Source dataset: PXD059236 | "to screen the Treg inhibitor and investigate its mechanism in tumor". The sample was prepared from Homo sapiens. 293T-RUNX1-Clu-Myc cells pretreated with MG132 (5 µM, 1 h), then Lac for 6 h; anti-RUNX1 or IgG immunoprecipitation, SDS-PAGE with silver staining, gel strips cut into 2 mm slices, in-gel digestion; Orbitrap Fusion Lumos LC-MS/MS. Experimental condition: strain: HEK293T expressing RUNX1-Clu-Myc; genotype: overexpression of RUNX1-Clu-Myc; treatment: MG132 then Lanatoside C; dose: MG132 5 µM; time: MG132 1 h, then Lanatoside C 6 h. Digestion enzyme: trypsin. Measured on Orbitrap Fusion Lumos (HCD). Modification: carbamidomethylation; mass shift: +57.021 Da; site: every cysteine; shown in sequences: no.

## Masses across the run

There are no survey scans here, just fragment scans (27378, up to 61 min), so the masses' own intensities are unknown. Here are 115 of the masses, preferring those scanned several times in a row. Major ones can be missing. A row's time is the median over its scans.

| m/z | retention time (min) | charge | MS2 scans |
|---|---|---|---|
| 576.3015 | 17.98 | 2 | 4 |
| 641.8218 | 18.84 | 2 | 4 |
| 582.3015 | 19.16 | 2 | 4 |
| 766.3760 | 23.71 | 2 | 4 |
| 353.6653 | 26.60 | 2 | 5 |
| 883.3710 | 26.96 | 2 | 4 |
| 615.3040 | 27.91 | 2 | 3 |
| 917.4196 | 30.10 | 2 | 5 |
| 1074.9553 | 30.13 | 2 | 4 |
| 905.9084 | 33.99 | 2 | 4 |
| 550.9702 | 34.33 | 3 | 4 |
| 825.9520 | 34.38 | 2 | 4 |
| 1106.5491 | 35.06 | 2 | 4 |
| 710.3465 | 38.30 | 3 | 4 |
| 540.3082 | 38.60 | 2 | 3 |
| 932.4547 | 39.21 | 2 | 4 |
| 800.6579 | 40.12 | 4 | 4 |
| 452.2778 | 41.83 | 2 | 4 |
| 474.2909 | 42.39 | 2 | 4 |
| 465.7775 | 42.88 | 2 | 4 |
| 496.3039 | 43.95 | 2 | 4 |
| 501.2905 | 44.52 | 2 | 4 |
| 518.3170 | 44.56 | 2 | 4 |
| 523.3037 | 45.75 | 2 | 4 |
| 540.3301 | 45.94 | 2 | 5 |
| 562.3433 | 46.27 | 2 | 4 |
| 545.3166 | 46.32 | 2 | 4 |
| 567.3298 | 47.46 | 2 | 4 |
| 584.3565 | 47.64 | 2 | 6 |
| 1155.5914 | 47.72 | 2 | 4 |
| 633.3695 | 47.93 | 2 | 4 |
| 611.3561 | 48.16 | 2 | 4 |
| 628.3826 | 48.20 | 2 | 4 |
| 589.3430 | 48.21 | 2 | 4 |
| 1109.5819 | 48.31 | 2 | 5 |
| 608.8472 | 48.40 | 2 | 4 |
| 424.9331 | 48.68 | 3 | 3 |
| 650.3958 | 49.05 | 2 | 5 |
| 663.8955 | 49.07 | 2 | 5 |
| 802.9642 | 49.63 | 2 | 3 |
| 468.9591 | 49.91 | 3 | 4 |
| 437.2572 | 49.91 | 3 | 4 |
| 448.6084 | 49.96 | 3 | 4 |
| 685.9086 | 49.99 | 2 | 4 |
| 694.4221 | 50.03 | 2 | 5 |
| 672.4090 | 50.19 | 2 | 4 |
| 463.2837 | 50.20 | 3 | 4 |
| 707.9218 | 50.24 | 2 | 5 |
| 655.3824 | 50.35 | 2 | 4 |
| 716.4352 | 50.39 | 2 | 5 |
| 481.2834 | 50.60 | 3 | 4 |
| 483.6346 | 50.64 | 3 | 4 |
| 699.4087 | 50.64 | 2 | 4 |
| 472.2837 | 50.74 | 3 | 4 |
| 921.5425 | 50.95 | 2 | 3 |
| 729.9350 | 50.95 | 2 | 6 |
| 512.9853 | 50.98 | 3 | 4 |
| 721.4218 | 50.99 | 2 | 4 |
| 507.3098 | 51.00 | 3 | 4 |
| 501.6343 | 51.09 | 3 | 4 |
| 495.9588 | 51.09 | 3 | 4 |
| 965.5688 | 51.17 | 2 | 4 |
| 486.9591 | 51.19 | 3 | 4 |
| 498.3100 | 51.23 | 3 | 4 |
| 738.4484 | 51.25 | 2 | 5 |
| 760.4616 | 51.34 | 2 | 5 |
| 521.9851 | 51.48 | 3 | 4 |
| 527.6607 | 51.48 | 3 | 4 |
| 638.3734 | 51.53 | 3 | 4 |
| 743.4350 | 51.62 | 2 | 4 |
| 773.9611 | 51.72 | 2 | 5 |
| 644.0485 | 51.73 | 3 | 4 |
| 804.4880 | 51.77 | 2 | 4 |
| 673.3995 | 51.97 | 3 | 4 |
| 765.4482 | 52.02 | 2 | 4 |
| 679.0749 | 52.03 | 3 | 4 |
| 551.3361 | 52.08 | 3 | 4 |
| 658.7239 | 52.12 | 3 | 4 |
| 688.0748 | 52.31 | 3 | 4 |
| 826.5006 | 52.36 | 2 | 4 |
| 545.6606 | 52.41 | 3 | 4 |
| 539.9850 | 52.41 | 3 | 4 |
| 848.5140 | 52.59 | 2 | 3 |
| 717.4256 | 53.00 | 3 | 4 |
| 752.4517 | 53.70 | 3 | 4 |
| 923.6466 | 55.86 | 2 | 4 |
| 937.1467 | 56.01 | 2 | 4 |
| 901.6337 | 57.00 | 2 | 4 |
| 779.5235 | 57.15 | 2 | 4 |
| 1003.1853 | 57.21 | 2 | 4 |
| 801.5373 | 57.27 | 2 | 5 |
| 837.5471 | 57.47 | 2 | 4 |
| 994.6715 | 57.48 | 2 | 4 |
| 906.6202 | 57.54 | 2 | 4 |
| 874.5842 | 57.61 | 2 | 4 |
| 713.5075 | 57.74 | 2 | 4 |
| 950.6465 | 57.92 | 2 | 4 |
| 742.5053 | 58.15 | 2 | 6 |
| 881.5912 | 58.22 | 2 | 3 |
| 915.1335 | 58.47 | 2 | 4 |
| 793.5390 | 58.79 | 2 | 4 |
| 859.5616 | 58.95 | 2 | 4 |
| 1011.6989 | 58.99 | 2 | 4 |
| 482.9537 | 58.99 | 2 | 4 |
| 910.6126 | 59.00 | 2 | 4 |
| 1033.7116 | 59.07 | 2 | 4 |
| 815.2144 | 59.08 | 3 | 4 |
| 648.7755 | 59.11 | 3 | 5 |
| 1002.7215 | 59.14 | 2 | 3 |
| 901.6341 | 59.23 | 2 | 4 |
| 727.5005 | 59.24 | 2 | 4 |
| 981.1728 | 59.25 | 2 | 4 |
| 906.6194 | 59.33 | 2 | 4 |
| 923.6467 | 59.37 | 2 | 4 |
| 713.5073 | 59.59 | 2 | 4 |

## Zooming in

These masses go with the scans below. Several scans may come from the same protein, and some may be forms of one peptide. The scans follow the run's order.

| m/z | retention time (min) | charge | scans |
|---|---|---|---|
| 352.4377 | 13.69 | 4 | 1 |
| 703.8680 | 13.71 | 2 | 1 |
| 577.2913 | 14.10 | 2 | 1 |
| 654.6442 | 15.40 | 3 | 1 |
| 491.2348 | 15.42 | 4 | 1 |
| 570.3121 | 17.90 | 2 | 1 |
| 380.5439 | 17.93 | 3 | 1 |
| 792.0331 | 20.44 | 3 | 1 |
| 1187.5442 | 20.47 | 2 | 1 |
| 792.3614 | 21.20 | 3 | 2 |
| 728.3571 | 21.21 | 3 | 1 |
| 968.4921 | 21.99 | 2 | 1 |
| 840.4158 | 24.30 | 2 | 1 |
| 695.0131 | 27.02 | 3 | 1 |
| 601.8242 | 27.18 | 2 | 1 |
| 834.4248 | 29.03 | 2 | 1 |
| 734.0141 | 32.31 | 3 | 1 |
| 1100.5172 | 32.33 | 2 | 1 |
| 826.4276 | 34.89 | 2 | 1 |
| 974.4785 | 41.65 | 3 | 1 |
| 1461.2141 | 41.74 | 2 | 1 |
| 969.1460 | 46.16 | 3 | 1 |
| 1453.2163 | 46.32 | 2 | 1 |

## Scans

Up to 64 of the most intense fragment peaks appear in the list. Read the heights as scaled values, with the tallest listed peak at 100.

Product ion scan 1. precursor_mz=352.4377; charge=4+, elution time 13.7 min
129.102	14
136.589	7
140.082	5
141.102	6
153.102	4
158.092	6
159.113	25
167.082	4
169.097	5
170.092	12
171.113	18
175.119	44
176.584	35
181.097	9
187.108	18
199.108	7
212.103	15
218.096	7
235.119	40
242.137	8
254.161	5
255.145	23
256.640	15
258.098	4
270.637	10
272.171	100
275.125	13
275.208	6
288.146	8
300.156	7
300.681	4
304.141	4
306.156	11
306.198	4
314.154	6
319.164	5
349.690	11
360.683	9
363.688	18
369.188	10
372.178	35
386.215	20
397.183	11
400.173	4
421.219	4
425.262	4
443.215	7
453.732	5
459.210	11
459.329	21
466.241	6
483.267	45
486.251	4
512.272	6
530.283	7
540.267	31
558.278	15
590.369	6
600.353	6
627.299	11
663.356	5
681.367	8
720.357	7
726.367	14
Peaks accounted for: y2++ (136.589) | y1-NH3 (158.092) | a2 (159.113) | b2-H2O (169.097) | internal PT-CO (171.113) | y1 (175.119) | internal PT-H2O (181.097) | b2 (187.108) | internal PT (199.108) | internal PN (212.103) | internal PH (235.119) | y4++ (242.137) | y2-H2O (254.161) | y2-NH3 (255.145) | b5-H2O++ (270.637) | y2 (272.171) | internal HH (275.125) | internal HPA (306.156) | b6-H2O++ (319.164) | b7++ (363.688) | y3-NH3 (369.188) | internal PHH (372.178) | y3 (386.215) | b4 (421.219) | internal HHPA (443.215) | b9-H2O++ (453.732) | internal SPHH (459.210) | y4-NH3 (466.241) | y4 (483.267) | a5 (530.283) | b5-H2O (540.267) | b5 (558.278) | y6-H2O (663.356) | y6 (681.367) | b7 (726.367)
Proposed peptide: VSPHHPAPTPNPR
P(correct): 0.99
Protein: Runt-related transcription factor 1 (RUNX1, Q01196)

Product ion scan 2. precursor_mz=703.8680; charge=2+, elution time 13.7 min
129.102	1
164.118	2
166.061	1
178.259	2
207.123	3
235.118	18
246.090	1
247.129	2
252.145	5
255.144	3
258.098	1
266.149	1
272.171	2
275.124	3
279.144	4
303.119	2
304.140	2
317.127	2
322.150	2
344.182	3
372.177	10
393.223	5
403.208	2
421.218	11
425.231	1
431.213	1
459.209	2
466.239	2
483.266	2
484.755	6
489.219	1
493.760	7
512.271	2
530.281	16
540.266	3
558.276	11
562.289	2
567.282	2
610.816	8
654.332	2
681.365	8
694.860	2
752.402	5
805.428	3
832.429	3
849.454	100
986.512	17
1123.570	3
The same neutral mass as scan 1, in a different charge state and at about the same time. Recurring here: scan 1's b4, b5, y2, y4 and y6.
Peaks accounted for: internal PH-CO (207.123) | internal PH (235.118) | internal HH-CO (247.129) | y2-NH3 (255.144) | b3-H2O (266.149) | y2 (272.171) | internal HH (275.124) | internal SPH-H2O (304.140) | internal SPH (322.150) | internal PHH (372.177) | a4 (393.223) | b4-H2O (403.208) | b4 (421.218) | y8++ (425.231) | internal SPHH (459.209) | y4-NH3 (466.239) | y4 (483.266) | y9-H2O++ (484.755) | y9++ (493.760) | a5 (530.281) | b5-H2O (540.266) | b5 (558.276) | y10++ (562.289) | y5-NH3 (567.282) | y11++ (610.816) | y12++ (654.332) | y6 (681.365) | p-H2O++ (694.860) | y7 (752.402) | y8-NH3 (832.429) | y8 (849.454) | y9 (986.512) | y10 (1123.570)
Proposed peptide: VSPHHPAPTPNPR
P(correct): 0.99
Protein: Runt-related transcription factor 1 (RUNX1, Q01196)

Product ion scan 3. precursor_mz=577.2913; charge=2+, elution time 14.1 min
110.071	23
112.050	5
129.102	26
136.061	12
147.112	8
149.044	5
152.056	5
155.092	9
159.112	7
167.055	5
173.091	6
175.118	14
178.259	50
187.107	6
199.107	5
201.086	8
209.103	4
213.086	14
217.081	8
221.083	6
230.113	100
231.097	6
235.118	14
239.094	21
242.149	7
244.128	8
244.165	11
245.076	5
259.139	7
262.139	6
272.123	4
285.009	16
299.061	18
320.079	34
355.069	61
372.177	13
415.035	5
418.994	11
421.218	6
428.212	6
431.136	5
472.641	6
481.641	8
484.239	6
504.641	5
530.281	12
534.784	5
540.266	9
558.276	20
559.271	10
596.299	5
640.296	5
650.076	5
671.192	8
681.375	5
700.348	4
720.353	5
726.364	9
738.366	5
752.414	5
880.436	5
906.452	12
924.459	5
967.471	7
Against scan 2, the neutral mass is about 253.15 Da lighter. The peaks in common include that scan's b4 and b5. Shifted by that mass, divided by the ion's charge: scan 2's y4 to 230.113 (y2 here), y6 to 428.212 (y4 here), y8 to 596.299 (y6 here), y11++ to 484.239 (y9++ here).
Peaks accounted for: Imm-H (110.071) | a2 (159.112) | b2 (187.107) | y2-NH3 (213.086) | y2 (230.113) | internal PHH (372.177) | b4 (421.218) | y4 (428.212) | y9++ (484.239) | a5 (530.281) | b5-H2O (540.266) | b5 (558.276) | y6 (596.299) | b7 (726.364) | b9-H2O (906.452) | b9 (924.459) | y9 (967.471)
Proposed peptide: VSPHHPAPTPN
P(correct): 0.98
Protein: Runt-related transcription factor 1 (RUNX1, Q01196)

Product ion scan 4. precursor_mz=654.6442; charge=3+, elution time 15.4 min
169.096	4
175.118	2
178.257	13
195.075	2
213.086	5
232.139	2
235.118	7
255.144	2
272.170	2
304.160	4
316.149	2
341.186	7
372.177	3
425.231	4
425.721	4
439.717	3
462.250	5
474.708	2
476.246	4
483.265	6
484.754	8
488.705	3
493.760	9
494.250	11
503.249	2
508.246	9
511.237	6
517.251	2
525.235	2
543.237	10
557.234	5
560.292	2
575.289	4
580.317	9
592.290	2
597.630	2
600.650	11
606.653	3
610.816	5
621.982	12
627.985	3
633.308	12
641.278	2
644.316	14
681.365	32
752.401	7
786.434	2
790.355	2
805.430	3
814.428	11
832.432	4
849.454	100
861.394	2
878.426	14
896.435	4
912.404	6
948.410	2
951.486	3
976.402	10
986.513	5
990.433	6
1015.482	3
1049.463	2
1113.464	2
Against scan 1, the neutral mass is about 555.19 Da heavier. The peaks in common include that scan's y1, y2, y4 and y6. Shifted by that mass, divided by the ion's charge: that scan's b4 to 976.402 (b8 here), b5 to 1113.464 (b9 here), b7++ to 641.278 (b11++ here).
Peaks accounted for: internal PA (169.096) | y1 (175.118) | internal PH (235.118) | y2-NH3 (255.144) | y2 (272.170) | y6++ (341.186) | internal PHH (372.177) | y8++ (425.231) | b8-H3PO4++ (439.717) | y4 (483.265) | y9-H2O++ (484.754) | b8++ (488.705) | y9++ (493.760) | b9-H3PO4++ (508.246) | b9++ (557.234) | b5 (575.289) | b11-H3PO4++ (592.290) | y11++ (610.816) | p-H3PO4+++ (621.982) | p-CH4SO+++ (633.308) | b11++ (641.278) | b6-H3PO4 (644.316) | y6 (681.365) | y7 (752.401) | y8-NH3 (832.432) | y8 (849.454) | b8-H3PO4 (878.426) | b8-CH4SO (912.404) | a8 (948.410) | b8 (976.402) | y9 (986.513) | b9-H3PO4 (1015.482) | b9-CH4SO (1049.463) | b9 (1113.464)
Proposed peptide: TAM(ox)RVS(ph)PHHPAPTPNPR
P(correct): 0.98
Protein: Runt-related transcription factor 1 (RUNX1, Q01196)

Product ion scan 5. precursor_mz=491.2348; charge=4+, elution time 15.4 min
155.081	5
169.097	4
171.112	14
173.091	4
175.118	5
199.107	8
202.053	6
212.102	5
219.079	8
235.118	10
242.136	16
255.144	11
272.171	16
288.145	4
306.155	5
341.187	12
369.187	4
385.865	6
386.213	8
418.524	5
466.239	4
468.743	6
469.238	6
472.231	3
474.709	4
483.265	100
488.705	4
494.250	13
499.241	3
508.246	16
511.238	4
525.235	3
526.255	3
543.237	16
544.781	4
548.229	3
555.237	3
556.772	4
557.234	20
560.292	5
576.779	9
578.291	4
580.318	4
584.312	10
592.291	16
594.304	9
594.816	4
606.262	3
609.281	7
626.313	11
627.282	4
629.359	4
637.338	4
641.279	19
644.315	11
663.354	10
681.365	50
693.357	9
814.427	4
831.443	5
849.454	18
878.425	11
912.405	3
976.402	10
Same neutral mass as scan 4, in a different charge state and at about the same time. Recurring here: scan 4's b9++, b11++, y1, y2, y4, y6, y6++ and y8.
Peaks accounted for: b2-H2O (155.081) | internal PA (169.097) | internal PT-CO (171.112) | b2 (173.091) | y1 (175.118) | internal PT (199.107) | internal PN (212.102) | internal AM(ox) (219.079) | internal PH (235.118) | y4++ (242.136) | y2-NH3 (255.144) | y2 (272.171) | internal HPA (306.155) | y6++ (341.187) | y3-NH3 (369.187) | y3 (386.213) | y4-NH3 (466.239) | y4 (483.265) | b8++ (488.705) | b9-H3PO4++ (508.246) | b9-H2O++ (548.229) | b10-H3PO4++ (556.772) | b9++ (557.234) | internal PAPTPN (578.291) | y5 (584.312) | b11-H3PO4++ (592.291) | b11++ (641.279) | b6-H3PO4 (644.315) | y6-H2O (663.354) | y6 (681.365) | y8-H2O (831.443) | y8 (849.454) | b8-H3PO4 (878.425) | b8-CH4SO (912.405) | b8 (976.402)
Proposed peptide: TAM(ox)RVS(ph)PHHPAPTPNPR
P(correct): 0.95
Protein: Runt-related transcription factor 1 (RUNX1, Q01196)

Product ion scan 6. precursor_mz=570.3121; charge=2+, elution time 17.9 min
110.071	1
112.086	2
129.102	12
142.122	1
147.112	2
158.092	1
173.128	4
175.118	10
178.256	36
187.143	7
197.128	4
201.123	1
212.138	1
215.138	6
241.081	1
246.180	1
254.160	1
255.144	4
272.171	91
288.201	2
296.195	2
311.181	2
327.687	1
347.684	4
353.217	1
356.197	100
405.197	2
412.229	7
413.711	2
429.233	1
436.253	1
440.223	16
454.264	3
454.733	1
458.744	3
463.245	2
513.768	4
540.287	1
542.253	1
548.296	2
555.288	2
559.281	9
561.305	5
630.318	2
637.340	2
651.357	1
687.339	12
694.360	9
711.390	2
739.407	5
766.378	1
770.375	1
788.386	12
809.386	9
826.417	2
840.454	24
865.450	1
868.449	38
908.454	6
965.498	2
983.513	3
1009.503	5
Peaks accounted for: Imm-R-NH3 (112.086) | y1-NH3 (158.092) | internal TV-CO (173.128) | y1 (175.118) | a2 (187.143) | b2-H2O (197.128) | internal TV (201.123) | b2 (215.138) | y2-H2O (254.160) | y2-NH3 (255.144) | y2 (272.171) | b3-H2O (296.195) | internal GPR (311.181) | y5++ (327.687) | y6-NH3++ (347.684) | y6++ (356.197) | y7-NH3++ (405.197) | y7++ (413.711) | b4 (429.233) | internal GPRE (440.223) | y8-NH3++ (454.733) | y8++ (463.245) | y9++ (513.768) | y4-NH3 (540.287) | p-H2O++ (561.305) | y5-NH3 (637.340) | y6-NH3 (694.360) | y6 (711.390) | b7 (739.407) | y7-NH3 (809.386) | y7 (826.417) | a8 (840.454) | b8 (868.449) | y8-NH3 (908.454) | b9 (965.498) | y9-NH3 (1009.503)
Proposed peptide: ITVDGPREPR
P(correct): 0.99
Protein: Runt-related transcription factor 1 (RUNX1, Q01196)

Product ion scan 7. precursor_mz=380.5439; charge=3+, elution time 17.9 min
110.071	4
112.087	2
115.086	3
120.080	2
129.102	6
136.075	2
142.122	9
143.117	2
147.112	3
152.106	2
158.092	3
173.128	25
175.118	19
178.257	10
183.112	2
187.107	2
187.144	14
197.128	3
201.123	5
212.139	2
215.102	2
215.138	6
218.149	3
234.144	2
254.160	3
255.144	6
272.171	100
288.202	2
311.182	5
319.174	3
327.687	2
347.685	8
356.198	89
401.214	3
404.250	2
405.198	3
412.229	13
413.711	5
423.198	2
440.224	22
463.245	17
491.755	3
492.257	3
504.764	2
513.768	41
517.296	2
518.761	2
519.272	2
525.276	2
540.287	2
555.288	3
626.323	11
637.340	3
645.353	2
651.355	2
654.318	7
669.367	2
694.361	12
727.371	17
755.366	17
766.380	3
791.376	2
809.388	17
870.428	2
The same neutral mass as scan 6, at another charge and at about the same time. Recurring here: scan 6's b2, y1, y2, y5++, y6++, y7++, y8++ and y9++.
Peaks accounted for: Imm-R-NH3 (112.087) | y1-NH3 (158.092) | internal TV-CO (173.128) | y1 (175.118) | internal TV-H2O (183.112) | internal VD-CO (187.107) | a2 (187.144) | b2-H2O (197.128) | internal TV (201.123) | internal VD (215.102) | b2 (215.138) | y2-H2O (254.160) | y2-NH3 (255.144) | y2 (272.171) | internal GPR (311.182) | y5-NH3++ (319.174) | y5++ (327.687) | y6-NH3++ (347.685) | y6++ (356.198) | y3 (401.214) | y7-NH3++ (405.198) | y7++ (413.711) | internal GPRE (440.224) | y8++ (463.245) | y9-H2O++ (504.764) | y9++ (513.768) | y4-NH3 (540.287) | y5-NH3 (637.340) | y6-NH3 (694.361) | y7-NH3 (809.388)
Proposed peptide: ITVDGPREPR
P(correct): 0.99
Protein: Runt-related transcription factor 1 (RUNX1, Q01196)

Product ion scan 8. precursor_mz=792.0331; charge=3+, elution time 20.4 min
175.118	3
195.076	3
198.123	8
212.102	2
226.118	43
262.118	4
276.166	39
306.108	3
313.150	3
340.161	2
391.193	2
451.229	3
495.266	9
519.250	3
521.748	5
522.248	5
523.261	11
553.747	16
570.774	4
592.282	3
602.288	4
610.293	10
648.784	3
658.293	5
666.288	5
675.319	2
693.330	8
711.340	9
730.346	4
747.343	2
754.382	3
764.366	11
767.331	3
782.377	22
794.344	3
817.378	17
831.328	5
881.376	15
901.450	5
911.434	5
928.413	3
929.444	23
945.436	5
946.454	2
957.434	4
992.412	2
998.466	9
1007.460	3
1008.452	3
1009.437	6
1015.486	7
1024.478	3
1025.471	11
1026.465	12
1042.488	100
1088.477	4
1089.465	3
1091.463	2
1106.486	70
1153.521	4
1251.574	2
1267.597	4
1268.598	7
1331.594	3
Peaks accounted for: y1 (175.118) | internal PQ-CO (198.123) | internal NP (212.102) | internal PQ (226.118) | internal FN (262.118) | y2 (276.166) | internal PQS (313.150) | internal NPQ (340.161) | y3 (391.193) | internal PQPQ (451.229) | a5 (495.266) | y4 (519.250) | y9-CH4SO++ (521.748) | b10++ (522.248) | b5 (523.261) | y9++ (553.747) | b11++ (570.774) | b6-H2O (592.282) | y5-CH4SO (602.288) | b6 (610.293) | y5 (666.288) | b7-H2O (693.330) | b7 (711.340) | y6-CH4SO (730.346) | a8 (754.382) | b8-H2O (764.366) | b8 (782.377) | y6 (794.344) | y7-CH4SO (817.378) | y7 (881.376) | a9 (901.450) | b9-H2O (911.434) | b17++ (928.413) | b9 (929.444) | y8-CH4SO (945.436) | y8-NH3 (992.412) | y8 (1009.437) | b10-H2O (1025.471) | b10-NH3 (1026.465) | y9-CH4SO (1042.488) | y9-H2O (1088.477) | y9-NH3 (1089.465) | y9 (1106.486) | b12-NH3 (1251.574) | y11-CH4SO (1267.597) | b12 (1268.598) | y11 (1331.594)
Proposed peptide: ASLNHSTAFNPQPQSQM(ox)QDTR
P(correct): 0.99
Protein: Runt-related transcription factor 1 (RUNX1, Q01196)

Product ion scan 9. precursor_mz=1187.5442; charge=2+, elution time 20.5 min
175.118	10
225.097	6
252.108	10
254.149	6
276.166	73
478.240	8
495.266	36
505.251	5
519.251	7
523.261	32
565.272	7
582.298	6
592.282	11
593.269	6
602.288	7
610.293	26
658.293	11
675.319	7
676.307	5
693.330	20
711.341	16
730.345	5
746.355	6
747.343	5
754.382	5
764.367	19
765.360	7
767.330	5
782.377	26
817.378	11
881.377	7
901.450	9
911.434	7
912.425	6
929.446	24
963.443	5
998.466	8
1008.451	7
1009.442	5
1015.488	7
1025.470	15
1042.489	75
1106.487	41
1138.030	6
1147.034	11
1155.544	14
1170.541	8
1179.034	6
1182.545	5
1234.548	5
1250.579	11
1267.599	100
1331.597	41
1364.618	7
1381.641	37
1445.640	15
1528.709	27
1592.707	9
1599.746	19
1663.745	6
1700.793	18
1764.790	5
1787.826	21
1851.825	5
The same neutral mass as scan 8, in a different charge state and at about the same time. The peaks in common include that scan's b9, y1, y2, y4, y7, y8, y9 and y11.
Peaks accounted for: y1 (175.118) | internal HS (225.097) | internal NH (252.108) | b3-H2O (254.149) | y2 (276.166) | a5 (495.266) | b5-H2O (505.251) | y4 (519.251) | b5 (523.261) | a6 (582.298) | b6-H2O (592.282) | b6-NH3 (593.269) | y5-CH4SO (602.288) | b6 (610.293) | b7-H2O (693.330) | b7 (711.341) | y6-CH4SO (730.345) | a8 (754.382) | b8-H2O (764.367) | b8 (782.377) | y7-CH4SO (817.378) | y7 (881.377) | a9 (901.450) | b9-H2O (911.434) | b9-NH3 (912.425) | b9 (929.446) | y8 (1009.442) | b10-H2O (1025.470) | y9-CH4SO (1042.489) | y9 (1106.487) | p-CH4SO++ (1155.544) | y10-CH4SO (1170.541) | p-NH3++ (1179.034) | y10 (1234.548) | b12-H2O (1250.579) | y11-CH4SO (1267.599) | y11 (1331.597) | y12-CH4SO (1381.641) | y12 (1445.640) | y13-CH4SO (1528.709) | y13 (1592.707) | y14-CH4SO (1599.746) | y14 (1663.745) | y15-CH4SO (1700.793) | y15 (1764.790) | y16-CH4SO (1787.826) | y16 (1851.825)
Proposed peptide: ASLNHSTAFNPQPQSQM(ox)QDTR
P(correct): 0.99
Protein: Runt-related transcription factor 1 (RUNX1, Q01196)

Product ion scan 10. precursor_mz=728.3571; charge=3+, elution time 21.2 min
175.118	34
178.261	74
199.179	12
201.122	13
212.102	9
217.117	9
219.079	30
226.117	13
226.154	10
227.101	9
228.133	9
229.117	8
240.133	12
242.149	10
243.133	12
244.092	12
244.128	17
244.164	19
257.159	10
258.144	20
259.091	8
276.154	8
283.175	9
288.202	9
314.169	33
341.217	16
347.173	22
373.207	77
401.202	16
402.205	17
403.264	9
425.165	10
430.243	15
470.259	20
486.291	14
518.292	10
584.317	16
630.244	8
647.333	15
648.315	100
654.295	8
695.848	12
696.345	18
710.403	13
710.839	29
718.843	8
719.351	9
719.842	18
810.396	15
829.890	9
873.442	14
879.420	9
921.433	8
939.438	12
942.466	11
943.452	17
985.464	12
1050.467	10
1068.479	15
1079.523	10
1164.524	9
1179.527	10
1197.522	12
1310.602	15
Peaks accounted for: y2-H2O (257.159) | y2-NH3 (258.144) | internal VQL (341.217) | y3 (403.264) | internal EVQL (470.259) | y4 (518.292) | y5 (647.333) | y11++ (719.842) | y6 (810.396) | b7 (873.442) | y7-H2O (921.433) | y7 (939.438) | y8-H2O (1050.467) | y8 (1068.479) | y9 (1197.522) | y10 (1310.602)
Proposed peptide: LKQM(ox)EVQLEEEYEDKQK
P(correct): 0.99
Protein: Unconventional myosin-XVIIIa (MYO18A, Q92614)

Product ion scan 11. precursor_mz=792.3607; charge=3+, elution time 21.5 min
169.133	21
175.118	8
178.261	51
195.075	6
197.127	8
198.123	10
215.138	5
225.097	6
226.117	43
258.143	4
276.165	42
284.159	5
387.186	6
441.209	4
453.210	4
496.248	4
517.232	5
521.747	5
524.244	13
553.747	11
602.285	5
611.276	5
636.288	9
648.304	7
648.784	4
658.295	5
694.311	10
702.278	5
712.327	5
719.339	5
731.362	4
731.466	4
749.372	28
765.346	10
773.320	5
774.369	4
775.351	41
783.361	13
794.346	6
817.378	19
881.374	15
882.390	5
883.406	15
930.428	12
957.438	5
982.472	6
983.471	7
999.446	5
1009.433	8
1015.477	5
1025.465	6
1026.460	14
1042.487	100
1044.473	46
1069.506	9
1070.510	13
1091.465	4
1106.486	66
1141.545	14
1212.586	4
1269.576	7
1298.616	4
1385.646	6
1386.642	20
Against scan 8, the neutral mass is about 0.98 Da heavier. Recurring here: that scan's y1, y2, y6, y7, y8, y9 and y9++. Moved by the same mass: that scan's b5 to 524.244, b6 to 611.276, b7 to 712.327, b8 to 783.361, b9 to 930.428.
Peaks accounted for: y1 (175.118) | y2 (276.165) | b4 (387.186) | internal QPQS (441.209) | internal SLN(deam)H (453.210) | a5 (496.248) | y9-CH4SO++ (521.747) | b5 (524.244) | y9++ (553.747) | y5-CH4SO (602.285) | b6 (611.276) | b7-H2O (694.311) | b7 (712.327) | b8-H2O (765.346) | b8 (783.361) | y6 (794.346) | y7-CH4SO (817.378) | y7 (881.374) | b9 (930.428) | y8 (1009.433) | b10-H2O (1026.460) | y9-CH4SO (1042.487) | b10 (1044.473) | y9 (1106.486) | b12 (1269.576)
Proposed peptide: ASLN(deam)HSTAFNPQPQSQM(ox)QDTR
P(correct): 0.90
Protein: Runt-related transcription factor 1 (RUNX1, Q01196)

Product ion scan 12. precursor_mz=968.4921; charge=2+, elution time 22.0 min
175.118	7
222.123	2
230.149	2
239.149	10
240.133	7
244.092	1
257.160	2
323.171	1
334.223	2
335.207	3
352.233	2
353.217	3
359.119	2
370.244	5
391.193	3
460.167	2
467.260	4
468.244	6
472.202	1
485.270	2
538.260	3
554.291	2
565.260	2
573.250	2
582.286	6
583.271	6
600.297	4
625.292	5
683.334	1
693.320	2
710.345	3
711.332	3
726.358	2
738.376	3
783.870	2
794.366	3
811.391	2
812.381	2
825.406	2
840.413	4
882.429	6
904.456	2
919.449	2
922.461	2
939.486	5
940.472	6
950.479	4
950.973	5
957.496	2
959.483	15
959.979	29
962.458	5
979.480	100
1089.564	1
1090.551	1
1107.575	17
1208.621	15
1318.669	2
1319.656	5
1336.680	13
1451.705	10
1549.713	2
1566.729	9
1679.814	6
Peaks accounted for: y1 (175.118) | internal TK (230.149) | b2-H2O (239.149) | b2-NH3 (240.133) | internal DQ (244.092) | b2 (257.160) | b3-H2O (352.233) | b3-NH3 (353.217) | internal DDQ (359.119) | b3 (370.244) | y3 (391.193) | internal DDQT (460.167) | b4-H2O (467.260) | b4-NH3 (468.244) | internal LDDQ (472.202) | b4 (485.270) | y4 (538.260) | y10++ (554.291) | b5-H2O (582.286) | b5-NH3 (583.271) | b5 (600.297) | y5 (625.292) | b6-H2O (710.345) | b6-NH3 (711.332) | y13++ (726.358) | y6 (738.376) | y14++ (783.870) | b7-H2O (811.391) | b7-NH3 (812.381) | y7 (825.406) | y15++ (840.413) | y8 (882.429) | y16++ (904.456) | b8-H2O (939.486) | b8-NH3 (940.472) | b8 (957.496) | p-H2O++ (959.483) | p-NH3++ (959.979) | y9-NH3 (962.458) | y9 (979.480) | y10-H2O (1089.564) | y10-NH3 (1090.551) | y10 (1107.575) | y11 (1208.621) | y12-H2O (1318.669) | y12-NH3 (1319.656) | y12 (1336.680) | y13 (1451.705) | y14-NH3 (1549.713) | y14 (1566.729) | y15 (1679.814)
Proposed peptide: QKLDDQTKPGSLSFSER
P(correct): 0.99
Protein: Runt-related transcription factor 1 (RUNX1, Q01196)

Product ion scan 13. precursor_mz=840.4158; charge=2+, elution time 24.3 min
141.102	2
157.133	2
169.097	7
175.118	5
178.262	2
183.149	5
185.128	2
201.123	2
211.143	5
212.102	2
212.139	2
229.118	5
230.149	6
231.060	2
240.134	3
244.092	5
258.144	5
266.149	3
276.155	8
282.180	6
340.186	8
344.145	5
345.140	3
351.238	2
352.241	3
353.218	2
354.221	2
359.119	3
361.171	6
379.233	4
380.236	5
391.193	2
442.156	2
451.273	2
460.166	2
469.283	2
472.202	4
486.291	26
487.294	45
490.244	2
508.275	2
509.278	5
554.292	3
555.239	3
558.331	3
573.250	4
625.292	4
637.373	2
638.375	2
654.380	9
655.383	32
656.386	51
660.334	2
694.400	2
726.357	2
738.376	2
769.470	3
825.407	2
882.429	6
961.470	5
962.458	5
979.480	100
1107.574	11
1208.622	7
Compared with scan 12, this peptide measures about 256.15 Da lighter. Shared peaks include that scan's y6, y7, y8, y9, y10, y10++, y11 and y13++. Shifted by that mass: that scan's b4 to 229.118 (b2 here), b5 to 344.145 (b3 here).
Peaks accounted for: y1 (175.118) | a2 (201.123) | b2 (229.118) | internal GSL-H2O (240.134) | internal GSL (258.144) | b3 (344.145) | internal DQT (345.140) | internal DDQ (359.119) | y3 (391.193) | internal DDQT (460.166) | b4 (472.202) | y9++ (490.244) | y10++ (554.292) | b5-H2O (555.239) | b5 (573.250) | y5 (625.292) | y12-NH3++ (660.334) | y13++ (726.357) | y6 (738.376) | y7 (825.407) | y8 (882.429) | y9-H2O (961.470) | y9-NH3 (962.458) | y9 (979.480) | y10 (1107.574) | y11 (1208.622)
Proposed peptide: LDDQTKPGSLSFSER
P(correct): 0.99
Protein: Runt-related transcription factor 1 (RUNX1, Q01196)

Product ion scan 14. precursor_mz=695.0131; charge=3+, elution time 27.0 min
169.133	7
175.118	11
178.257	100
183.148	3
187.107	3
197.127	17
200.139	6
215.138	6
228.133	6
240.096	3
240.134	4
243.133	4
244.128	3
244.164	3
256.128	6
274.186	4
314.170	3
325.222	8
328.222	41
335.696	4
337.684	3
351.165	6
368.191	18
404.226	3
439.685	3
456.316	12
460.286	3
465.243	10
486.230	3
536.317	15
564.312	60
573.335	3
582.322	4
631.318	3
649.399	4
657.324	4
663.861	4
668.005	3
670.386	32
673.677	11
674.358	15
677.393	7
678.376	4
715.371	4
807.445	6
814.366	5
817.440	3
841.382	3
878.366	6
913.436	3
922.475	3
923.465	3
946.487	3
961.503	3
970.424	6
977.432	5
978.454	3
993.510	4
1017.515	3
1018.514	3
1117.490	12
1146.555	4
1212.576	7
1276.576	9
Peaks accounted for: y1 (175.118) | y2 (274.186) | y6++ (335.696) | y7++ (404.226) | b8++ (439.685) | y5 (573.335) | y6 (670.386) | p-CH4SO+++ (673.677) | y7 (807.445) | b8-CH4SO (814.366) | b8 (878.366) | b9-CH4SO (913.436) | y8 (922.475) | b9 (977.432) | y9 (993.510) | b12-CH4SO (1212.576) | b12 (1276.576)
Proposed peptide: SGDRSM(ox)VEVLADHPGELVR
P(correct): 0.99
Protein: Runt-related transcription factor 1 (RUNX1, Q01196)

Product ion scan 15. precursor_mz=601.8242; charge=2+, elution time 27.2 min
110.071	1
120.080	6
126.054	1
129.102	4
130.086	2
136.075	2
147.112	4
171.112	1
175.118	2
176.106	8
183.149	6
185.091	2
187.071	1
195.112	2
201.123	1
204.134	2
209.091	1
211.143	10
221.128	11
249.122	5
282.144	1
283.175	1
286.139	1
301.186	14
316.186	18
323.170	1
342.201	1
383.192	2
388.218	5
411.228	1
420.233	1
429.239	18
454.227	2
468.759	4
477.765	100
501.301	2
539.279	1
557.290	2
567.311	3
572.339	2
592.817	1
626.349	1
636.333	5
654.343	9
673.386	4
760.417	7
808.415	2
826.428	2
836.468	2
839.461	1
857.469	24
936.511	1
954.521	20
Peaks accounted for: Imm-F (120.080) | y1-H2O (129.102) | y1-NH3 (130.086) | y1 (147.112) | internal PS (185.091) | internal PP (195.112) | internal LS (201.123) | y2 (204.134) | a2 (221.128) | b2 (249.122) | internal PPS (282.144) | y3-H2O (283.175) | internal PST (286.139) | y3 (301.186) | internal TPPS (383.192) | y4 (388.218) | y9-H2O++ (420.233) | y9++ (429.239) | internal PPSTA (454.227) | y10-H2O++ (468.759) | y10++ (477.765) | y5 (501.301) | internal PSTALS (557.290) | internal PPSTAL (567.311) | y6 (572.339) | p-H2O++ (592.817) | y7 (673.386) | y8 (760.417) | y9-H2O (839.461) | y9 (857.469) | y10-H2O (936.511) | y10 (954.521)
Proposed peptide: FTPPSTALSPGK
P(correct): 0.99
Protein: Runt-related transcription factor 1 (RUNX1, Q01196)

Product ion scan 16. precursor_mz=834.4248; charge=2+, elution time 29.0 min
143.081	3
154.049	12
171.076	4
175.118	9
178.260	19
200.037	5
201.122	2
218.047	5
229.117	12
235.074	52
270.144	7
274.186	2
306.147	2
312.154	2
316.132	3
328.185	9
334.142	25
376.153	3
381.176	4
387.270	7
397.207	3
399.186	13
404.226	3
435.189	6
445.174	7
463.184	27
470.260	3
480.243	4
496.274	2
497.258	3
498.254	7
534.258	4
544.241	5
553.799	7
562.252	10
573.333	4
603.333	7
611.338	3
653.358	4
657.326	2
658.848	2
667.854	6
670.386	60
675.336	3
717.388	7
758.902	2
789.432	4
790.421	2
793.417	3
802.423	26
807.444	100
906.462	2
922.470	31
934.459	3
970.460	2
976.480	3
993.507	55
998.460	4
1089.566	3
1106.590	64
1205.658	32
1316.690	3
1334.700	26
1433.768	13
Compared with scan 14, the neutral mass is about 415.18 Da lighter. Shared peaks include that scan's y1, y2, y5, y6, y7, y7++, y8 and y9. Moved by the same mass: scan 14's b8 to 463.184 (b4 here), b9 to 562.252 (b5 here).
Peaks accounted for: b2-CH4SO (171.076) | y1 (175.118) | internal VE-CO (201.122) | internal VE (229.117) | b2 (235.074) | b3-CH4SO (270.144) | y2 (274.186) | a3 (306.147) | b3-H2O (316.132) | internal VEV (328.185) | b3 (334.142) | internal M(ox)VE (376.153) | y3 (387.270) | internal PGEL (397.207) | b4-CH4SO (399.186) | y7++ (404.226) | a4 (435.189) | b4-H2O (445.174) | b4 (463.184) | internal PGELV (496.274) | y9++ (497.258) | b5-CH4SO (498.254) | a5 (534.258) | b5-H2O (544.241) | y10++ (553.799) | b5 (562.252) | y5 (573.333) | y11++ (603.333) | b6-CH4SO (611.338) | y6-NH3 (653.358) | b6-H2O (657.326) | y12-H2O++ (658.848) | y12++ (667.854) | y6 (670.386) | b6 (675.336) | y13++ (717.388) | y7-H2O (789.432) | y7-NH3 (790.421) | p-CH4SO++ (802.423) | y7 (807.444) | y8 (922.470) | b9-CH4SO (934.459) | a9 (970.460) | y9-NH3 (976.480) | y9 (993.507) | b9 (998.460) | y10-NH3 (1089.566) | y10 (1106.590) | y11 (1205.658) | y12-H2O (1316.690) | y12 (1334.700) | y13 (1433.768)
Proposed peptide: SM(ox)VEVLADHPGELVR
P(correct): 0.99
Protein: Runt-related transcription factor 1 (RUNX1, Q01196)

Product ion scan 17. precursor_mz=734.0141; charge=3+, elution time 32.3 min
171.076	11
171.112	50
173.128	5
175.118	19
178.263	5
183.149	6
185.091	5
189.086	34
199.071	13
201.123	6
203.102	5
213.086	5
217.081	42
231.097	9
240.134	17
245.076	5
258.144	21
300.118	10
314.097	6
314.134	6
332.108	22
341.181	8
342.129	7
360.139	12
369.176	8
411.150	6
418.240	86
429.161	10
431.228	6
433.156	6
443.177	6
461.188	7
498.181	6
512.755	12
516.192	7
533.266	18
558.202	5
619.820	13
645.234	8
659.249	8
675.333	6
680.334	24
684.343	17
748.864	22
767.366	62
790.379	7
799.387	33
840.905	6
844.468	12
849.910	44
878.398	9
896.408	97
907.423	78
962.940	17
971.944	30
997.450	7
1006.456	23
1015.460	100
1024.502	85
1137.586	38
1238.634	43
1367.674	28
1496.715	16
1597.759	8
Peaks accounted for: b2 (171.112) | internal LS-CO (173.128) | y1 (175.118) | internal TT-H2O (185.091) | internal SE-CO (189.086) | internal SE-H2O (199.071) | internal LS (201.123) | internal TT (203.102) | internal TE-H2O (213.086) | internal SE (217.081) | internal TE (231.097) | b3-H2O (240.134) | internal ED (245.076) | b3 (258.144) | internal SED-H2O (314.097) | internal SED (332.108) | internal TEE-H2O (342.129) | internal TEE (360.139) | b4-H2O (369.176) | y4 (418.240) | internal SEDT (433.156) | internal TTEE (461.188) | y9++ (512.755) | y5 (533.266) | y11++ (619.820) | y12-H2O++ (675.333) | y6 (680.334) | y12++ (684.343) | y13++ (748.864) | y7 (767.366) | y14-H2O++ (790.379) | y14++ (799.387) | y15-H2O++ (840.905) | y15++ (849.910) | y8-H2O (878.398) | y8 (896.408) | y16++ (907.423) | y17-H2O++ (962.940) | y17++ (971.944) | y18-H2O++ (1006.456) | y18++ (1015.460) | y9 (1024.502) | y10 (1137.586) | y11 (1238.634) | y12 (1367.674) | y13 (1496.715) | y14 (1597.759)
Proposed peptide: GLSEDTTEETLKESFDGSVR
P(correct): 0.99
Protein: Nucleolin (NCL, P19338)

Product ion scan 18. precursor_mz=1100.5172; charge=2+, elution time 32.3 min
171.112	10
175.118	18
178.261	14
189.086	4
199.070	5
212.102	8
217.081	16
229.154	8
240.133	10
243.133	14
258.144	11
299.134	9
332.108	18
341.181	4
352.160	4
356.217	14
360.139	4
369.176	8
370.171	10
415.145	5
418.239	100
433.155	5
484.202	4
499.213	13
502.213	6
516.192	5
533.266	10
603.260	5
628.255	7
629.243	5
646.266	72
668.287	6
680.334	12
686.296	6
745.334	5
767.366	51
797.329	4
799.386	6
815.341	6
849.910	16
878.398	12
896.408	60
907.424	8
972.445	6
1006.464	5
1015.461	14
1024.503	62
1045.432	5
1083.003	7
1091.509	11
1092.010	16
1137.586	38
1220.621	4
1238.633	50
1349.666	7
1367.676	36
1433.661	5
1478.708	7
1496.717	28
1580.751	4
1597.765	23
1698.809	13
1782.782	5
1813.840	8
The same neutral mass as scan 17, in a different charge state and at about the same time. Shared peaks include that scan's y11, y12, y13, y14, y14++, y15++, y16++ and y18++.
Peaks accounted for: b2 (171.112) | y1 (175.118) | internal SE-CO (189.086) | internal SE-H2O (199.070) | internal SE (217.081) | b3-H2O (240.133) | b3 (258.144) | internal SED (332.108) | internal TEE (360.139) | b4-H2O (369.176) | y4 (418.239) | internal SEDT (433.155) | b5-H2O (484.202) | b5 (502.213) | y5 (533.266) | b6 (603.260) | y6 (680.334) | b7-H2O (686.296) | y7 (767.366) | y14++ (799.386) | b8-H2O (815.341) | y15++ (849.910) | y8-H2O (878.398) | y8 (896.408) | y16++ (907.424) | y18-H2O++ (1006.464) | y18++ (1015.461) | y9 (1024.503) | b10-H2O (1045.432) | p-H2O++ (1091.509) | p-H2O++ 13C (1092.010) | y10 (1137.586) | y11-H2O (1220.621) | y11 (1238.633) | y12-H2O (1349.666) | y12 (1367.676) | b13 (1433.661) | y13-H2O (1478.708) | y13 (1496.717) | y14-NH3 (1580.751) | y14 (1597.765) | y15 (1698.809) | b16 (1782.782) | y16 (1813.840)
Proposed peptide: GLSEDTTEETLKESFDGSVR
P(correct): 0.99
Protein: Nucleolin (NCL, P19338)

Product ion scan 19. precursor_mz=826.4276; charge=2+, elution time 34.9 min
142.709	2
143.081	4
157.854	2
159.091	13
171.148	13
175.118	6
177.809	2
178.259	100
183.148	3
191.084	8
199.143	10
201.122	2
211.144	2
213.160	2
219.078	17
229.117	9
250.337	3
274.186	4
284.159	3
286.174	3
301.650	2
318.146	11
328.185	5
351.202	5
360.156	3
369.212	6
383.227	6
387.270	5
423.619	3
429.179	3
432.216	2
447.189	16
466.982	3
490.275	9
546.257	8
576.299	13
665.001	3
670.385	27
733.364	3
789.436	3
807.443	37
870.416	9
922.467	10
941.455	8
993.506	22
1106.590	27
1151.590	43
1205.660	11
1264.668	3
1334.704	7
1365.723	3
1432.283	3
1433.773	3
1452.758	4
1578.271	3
Relative to scan 16, this peptide measures about 15.99 Da lighter. Shared peaks include that scan's y6, y7, y8, y9, y10, y11, y12 and y13. Shifted by that mass: that scan's b2 to 219.078, b3 to 318.146, b4 to 447.189, b5 to 546.257.
Peaks accounted for: y1 (175.118) | a2 (191.084) | internal VE-CO (201.122) | internal VL (213.160) | b2 (219.078) | internal VE (229.117) | y2 (274.186) | b3 (318.146) | internal VEV (328.185) | internal MVE (360.156) | y3 (387.270) | b4-H2O (429.179) | b4 (447.189) | b5 (546.257) | y6 (670.385) | y7-H2O (789.436) | y7 (807.443) | y8 (922.467) | y9 (993.506) | y10 (1106.590) | y11 (1205.660) | y12 (1334.704) | y13 (1433.773)
Proposed peptide: SMVEVLADHPGELVR
P(correct): 0.99
Protein: Runt-related transcription factor 1 (RUNX1, Q01196)

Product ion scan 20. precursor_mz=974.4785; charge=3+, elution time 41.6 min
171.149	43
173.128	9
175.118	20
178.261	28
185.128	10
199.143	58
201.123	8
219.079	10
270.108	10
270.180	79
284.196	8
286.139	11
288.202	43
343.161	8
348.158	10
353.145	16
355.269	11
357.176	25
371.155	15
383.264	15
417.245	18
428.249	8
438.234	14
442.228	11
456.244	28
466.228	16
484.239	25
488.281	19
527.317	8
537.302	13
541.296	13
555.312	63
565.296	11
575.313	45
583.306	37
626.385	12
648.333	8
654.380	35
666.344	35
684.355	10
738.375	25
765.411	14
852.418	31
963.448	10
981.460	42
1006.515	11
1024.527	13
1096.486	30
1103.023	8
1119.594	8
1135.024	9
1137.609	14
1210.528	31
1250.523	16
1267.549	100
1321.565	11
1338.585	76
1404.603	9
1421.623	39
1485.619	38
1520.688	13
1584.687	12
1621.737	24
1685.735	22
Peaks accounted for: a2 (171.149) | internal VT-CO (173.128) | y1 (175.118) | internal AL (185.128) | b2 (199.143) | internal VT (201.123) | internal M(ox)A (219.079) | internal PDG (270.108) | b3 (270.180) | internal VAL (284.196) | internal LGD (286.139) | y2 (288.202) | internal TVM(ox) (348.158) | a4 (355.269) | internal ALGD (357.176) | internal PDGT (371.155) | b4 (383.264) | y3 (417.245) | internal PDGTL (484.239) | y4 (488.281) | a6 (527.317) | b6-H2O (537.302) | b6 (555.312) | y5 (575.313) | internal PDGTLV (583.306) | a7 (626.385) | b7 (654.380) | y6 (738.375) | y7 (852.418) | y8-H2O (963.448) | y8 (981.460) | b11-H2O (1006.515) | b11 (1024.527) | y9 (1096.486) | b12-H2O (1119.594) | b12 (1137.609) | y10 (1210.528) | y11-NH3 (1250.523) | y11 (1267.549) | y12-NH3 (1321.565) | y12 (1338.585) | y13-CH4SO (1421.623) | y13 (1485.619) | y14-CH4SO (1520.688) | y14 (1584.687) | y15-CH4SO (1621.737) | y15 (1685.735)
Proposed peptide: VVALGDVPDGTLVTVM(ox)AGNDENYSAELR
P(correct): 0.99
Protein: Runt-related transcription factor 1 (RUNX1, Q01196)

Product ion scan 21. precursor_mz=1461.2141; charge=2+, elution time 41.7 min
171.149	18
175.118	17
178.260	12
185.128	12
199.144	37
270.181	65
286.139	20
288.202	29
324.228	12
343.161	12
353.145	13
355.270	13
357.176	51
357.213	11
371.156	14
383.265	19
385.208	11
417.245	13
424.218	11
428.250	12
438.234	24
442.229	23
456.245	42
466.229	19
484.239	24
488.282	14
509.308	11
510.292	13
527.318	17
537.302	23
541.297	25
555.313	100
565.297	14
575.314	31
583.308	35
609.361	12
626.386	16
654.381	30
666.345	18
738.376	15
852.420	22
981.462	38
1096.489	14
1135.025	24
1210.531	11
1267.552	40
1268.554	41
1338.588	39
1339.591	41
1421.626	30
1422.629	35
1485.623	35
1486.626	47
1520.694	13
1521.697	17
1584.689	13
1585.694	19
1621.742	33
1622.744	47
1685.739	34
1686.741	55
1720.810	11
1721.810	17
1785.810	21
Same neutral mass as scan 20, in a different charge state and at about the same time. Shared peaks include scan 20's y8, y9, y10, y11, y12, y13, y14 and y15.
Peaks accounted for: a2 (171.149) | y1 (175.118) | internal AL (185.128) | b2 (199.144) | b3 (270.181) | internal LGD (286.139) | y2 (288.202) | a4 (355.270) | internal ALGD (357.176) | internal PDGT (371.156) | b4 (383.265) | internal LGDV (385.208) | y3 (417.245) | internal PDGTL (484.239) | y4 (488.282) | a6 (527.318) | b6-H2O (537.302) | b6 (555.313) | y5 (575.314) | internal PDGTLV (583.308) | a7 (626.386) | b7 (654.381) | y6 (738.376) | y7 (852.420) | y8 (981.462) | y9 (1096.489) | y10 (1210.531) | y11 (1267.552) | y11 13C (1268.554) | y12 (1338.588) | y12 13C (1339.591) | y13-CH4SO (1421.626) | y13-CH4SO 13C (1422.629) | y13 (1485.623) | y13 13C (1486.626) | y14-CH4SO (1520.694) | y14-CH4SO 13C (1521.697) | y14 (1584.689) | y14 13C (1585.694) | y15-CH4SO (1621.742) | y15-CH4SO 13C (1622.744) | y15 (1685.739) | y15 13C (1686.741) | y16-CH4SO (1720.810) | y16-CH4SO 13C (1721.810)
Proposed peptide: VVALGDVPDGTLVTVM(ox)AGNDENYSAELR
P(correct): 0.99
Protein: Runt-related transcription factor 1 (RUNX1, Q01196)

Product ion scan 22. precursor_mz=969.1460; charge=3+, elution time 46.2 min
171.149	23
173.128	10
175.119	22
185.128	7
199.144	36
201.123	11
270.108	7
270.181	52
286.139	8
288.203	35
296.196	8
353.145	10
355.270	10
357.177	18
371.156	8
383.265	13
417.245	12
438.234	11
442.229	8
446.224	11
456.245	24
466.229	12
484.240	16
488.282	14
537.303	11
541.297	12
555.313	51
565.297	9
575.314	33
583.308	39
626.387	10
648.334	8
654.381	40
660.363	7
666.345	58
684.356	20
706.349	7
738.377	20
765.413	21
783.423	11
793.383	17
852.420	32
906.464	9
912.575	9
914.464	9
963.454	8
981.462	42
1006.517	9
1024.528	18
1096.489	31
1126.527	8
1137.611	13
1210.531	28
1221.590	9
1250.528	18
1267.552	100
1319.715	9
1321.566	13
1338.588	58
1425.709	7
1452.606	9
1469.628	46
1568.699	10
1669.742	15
Against scan 21, this peptide measures about 16.00 Da lighter. Shared peaks include that scan's y5, y6, y7, y8, y9, y10, y11 and y12. Moved by the same mass: that scan's y13 to 1469.628, y14 to 1568.699, y15 to 1669.742.
Peaks accounted for: a2 (171.149) | internal VT-CO (173.128) | y1 (175.119) | internal AL (185.128) | b2 (199.144) | internal VT (201.123) | internal PDG (270.108) | b3 (270.181) | internal LGD (286.139) | y2 (288.203) | a4 (355.270) | internal ALGD (357.177) | internal PDGT (371.156) | b4 (383.265) | y3 (417.245) | internal PDGTL (484.240) | y4 (488.282) | b6-H2O (537.303) | b6 (555.313) | y5 (575.314) | internal PDGTLV (583.308) | a7 (626.387) | b7 (654.381) | y6 (738.377) | y7 (852.420) | y8 (981.462) | b11-H2O (1006.517) | b11 (1024.528) | y9 (1096.489) | y21++ (1126.527) | b12 (1137.611) | y10 (1210.531) | y11-NH3 (1250.528) | y11 (1267.552) | b14-H2O (1319.715) | y12-NH3 (1321.566) | y12 (1338.588) | y13-NH3 (1452.606) | y13 (1469.628) | y14 (1568.699) | y15 (1669.742)
Proposed peptide: VVALGDVPDGTLVTVMAGNDENYSAELR
P(correct): 0.99
Protein: Runt-related transcription factor 1 (RUNX1, Q01196)

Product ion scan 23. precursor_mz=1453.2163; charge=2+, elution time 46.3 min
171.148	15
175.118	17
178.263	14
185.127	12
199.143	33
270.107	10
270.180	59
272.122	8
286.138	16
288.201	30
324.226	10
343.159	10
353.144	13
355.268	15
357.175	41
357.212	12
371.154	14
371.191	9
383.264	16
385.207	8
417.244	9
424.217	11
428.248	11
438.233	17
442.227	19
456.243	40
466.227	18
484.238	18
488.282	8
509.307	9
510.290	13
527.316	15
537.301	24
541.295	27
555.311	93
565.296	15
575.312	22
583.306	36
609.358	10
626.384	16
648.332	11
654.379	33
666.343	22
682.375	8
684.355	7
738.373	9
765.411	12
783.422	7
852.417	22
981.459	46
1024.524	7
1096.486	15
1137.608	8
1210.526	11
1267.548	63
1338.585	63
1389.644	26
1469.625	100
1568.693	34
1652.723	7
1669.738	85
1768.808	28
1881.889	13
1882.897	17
The same neutral mass as scan 22, in a different charge state and at about the same time. The peaks in common include scan 22's y8, y9, y10, y11, y12, y13, y14 and y15.
Peaks accounted for: a2 (171.148) | y1 (175.118) | internal AL (185.127) | b2 (199.143) | internal PDG (270.107) | b3 (270.180) | internal GDV (272.122) | internal LGD (286.138) | y2 (288.201) | a4 (355.268) | internal ALGD (357.175) | internal PDGT (371.154) | b4 (383.264) | internal LGDV (385.207) | y3 (417.244) | internal PDGTL (484.238) | y4 (488.282) | a6 (527.316) | b6-H2O (537.301) | b6 (555.311) | y5 (575.312) | internal PDGTLV (583.306) | a7 (626.384) | b7 (654.379) | y6 (738.373) | y7 (852.417) | y8 (981.459) | b11 (1024.524) | y9 (1096.486) | b12 (1137.608) | y10 (1210.526) | y11 (1267.548) | y12 (1338.585) | y13 (1469.625) | y14 (1568.693) | y15-NH3 (1652.723) | y15 (1669.738) | y16 (1768.808) | y17 (1881.889) | y17 13C (1882.897)
Proposed peptide: VVALGDVPDGTLVTVMAGNDENYSAELR
P(correct): 0.99
Protein: Runt-related transcription factor 1 (RUNX1, Q01196)

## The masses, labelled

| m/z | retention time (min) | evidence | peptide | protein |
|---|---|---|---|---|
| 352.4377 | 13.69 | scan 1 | VSPHHPAPTPNPR | RUNX1 |
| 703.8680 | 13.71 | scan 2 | VSPHHPAPTPNPR | RUNX1 |
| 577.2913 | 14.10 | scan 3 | VSPHHPAPTPN | RUNX1 |
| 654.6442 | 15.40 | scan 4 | TAM(ox)RVS(ph)PHHPAPTPNPR | RUNX1 |
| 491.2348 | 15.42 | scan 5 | TAM(ox)RVS(ph)PHHPAPTPNPR | RUNX1 |
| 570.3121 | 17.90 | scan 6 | ITVDGPREPR | RUNX1 |
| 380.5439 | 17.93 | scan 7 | ITVDGPREPR | RUNX1 |
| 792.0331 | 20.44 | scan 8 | ASLNHSTAFNPQPQSQM(ox)QDTR | RUNX1 |
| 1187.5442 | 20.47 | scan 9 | ASLNHSTAFNPQPQSQM(ox)QDTR | RUNX1 |
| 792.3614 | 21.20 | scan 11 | ASLN(deam)HSTAFNPQPQSQM(ox)QDTR | RUNX1 |
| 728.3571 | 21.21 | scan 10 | LKQM(ox)EVQLEEEYEDKQK | MYO18A |
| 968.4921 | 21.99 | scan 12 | QKLDDQTKPGSLSFSER | RUNX1 |
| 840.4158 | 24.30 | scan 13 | LDDQTKPGSLSFSER | RUNX1 |
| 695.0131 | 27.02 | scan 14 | SGDRSM(ox)VEVLADHPGELVR | RUNX1 |
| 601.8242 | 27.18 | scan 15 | FTPPSTALSPGK | RUNX1 |
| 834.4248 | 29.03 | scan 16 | SM(ox)VEVLADHPGELVR | RUNX1 |
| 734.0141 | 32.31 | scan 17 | GLSEDTTEETLKESFDGSVR | NCL |
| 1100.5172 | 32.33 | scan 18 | GLSEDTTEETLKESFDGSVR | NCL |
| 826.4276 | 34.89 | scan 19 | SMVEVLADHPGELVR | RUNX1 |
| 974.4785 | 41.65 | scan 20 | VVALGDVPDGTLVTVM(ox)AGNDENYSAELR | RUNX1 |
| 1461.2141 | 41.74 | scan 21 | VVALGDVPDGTLVTVM(ox)AGNDENYSAELR | RUNX1 |
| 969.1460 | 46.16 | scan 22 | VVALGDVPDGTLVTVMAGNDENYSAELR | RUNX1 |
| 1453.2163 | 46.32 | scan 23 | VVALGDVPDGTLVTVMAGNDENYSAELR | RUNX1 |

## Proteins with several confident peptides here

- Scans 1, 2, 3, 4, 5, 6, 7, 8, 9, 11, 12, 13, 14, 15, 16, 19, 20, 21, 22 and 23: 11 peptides of Runt-related transcription factor 1 (RUNX1, Q01196). These scans cover residues 13-24, 46-64, 91-118, 168-177, 181-197 and 207-244 of its 453 residues.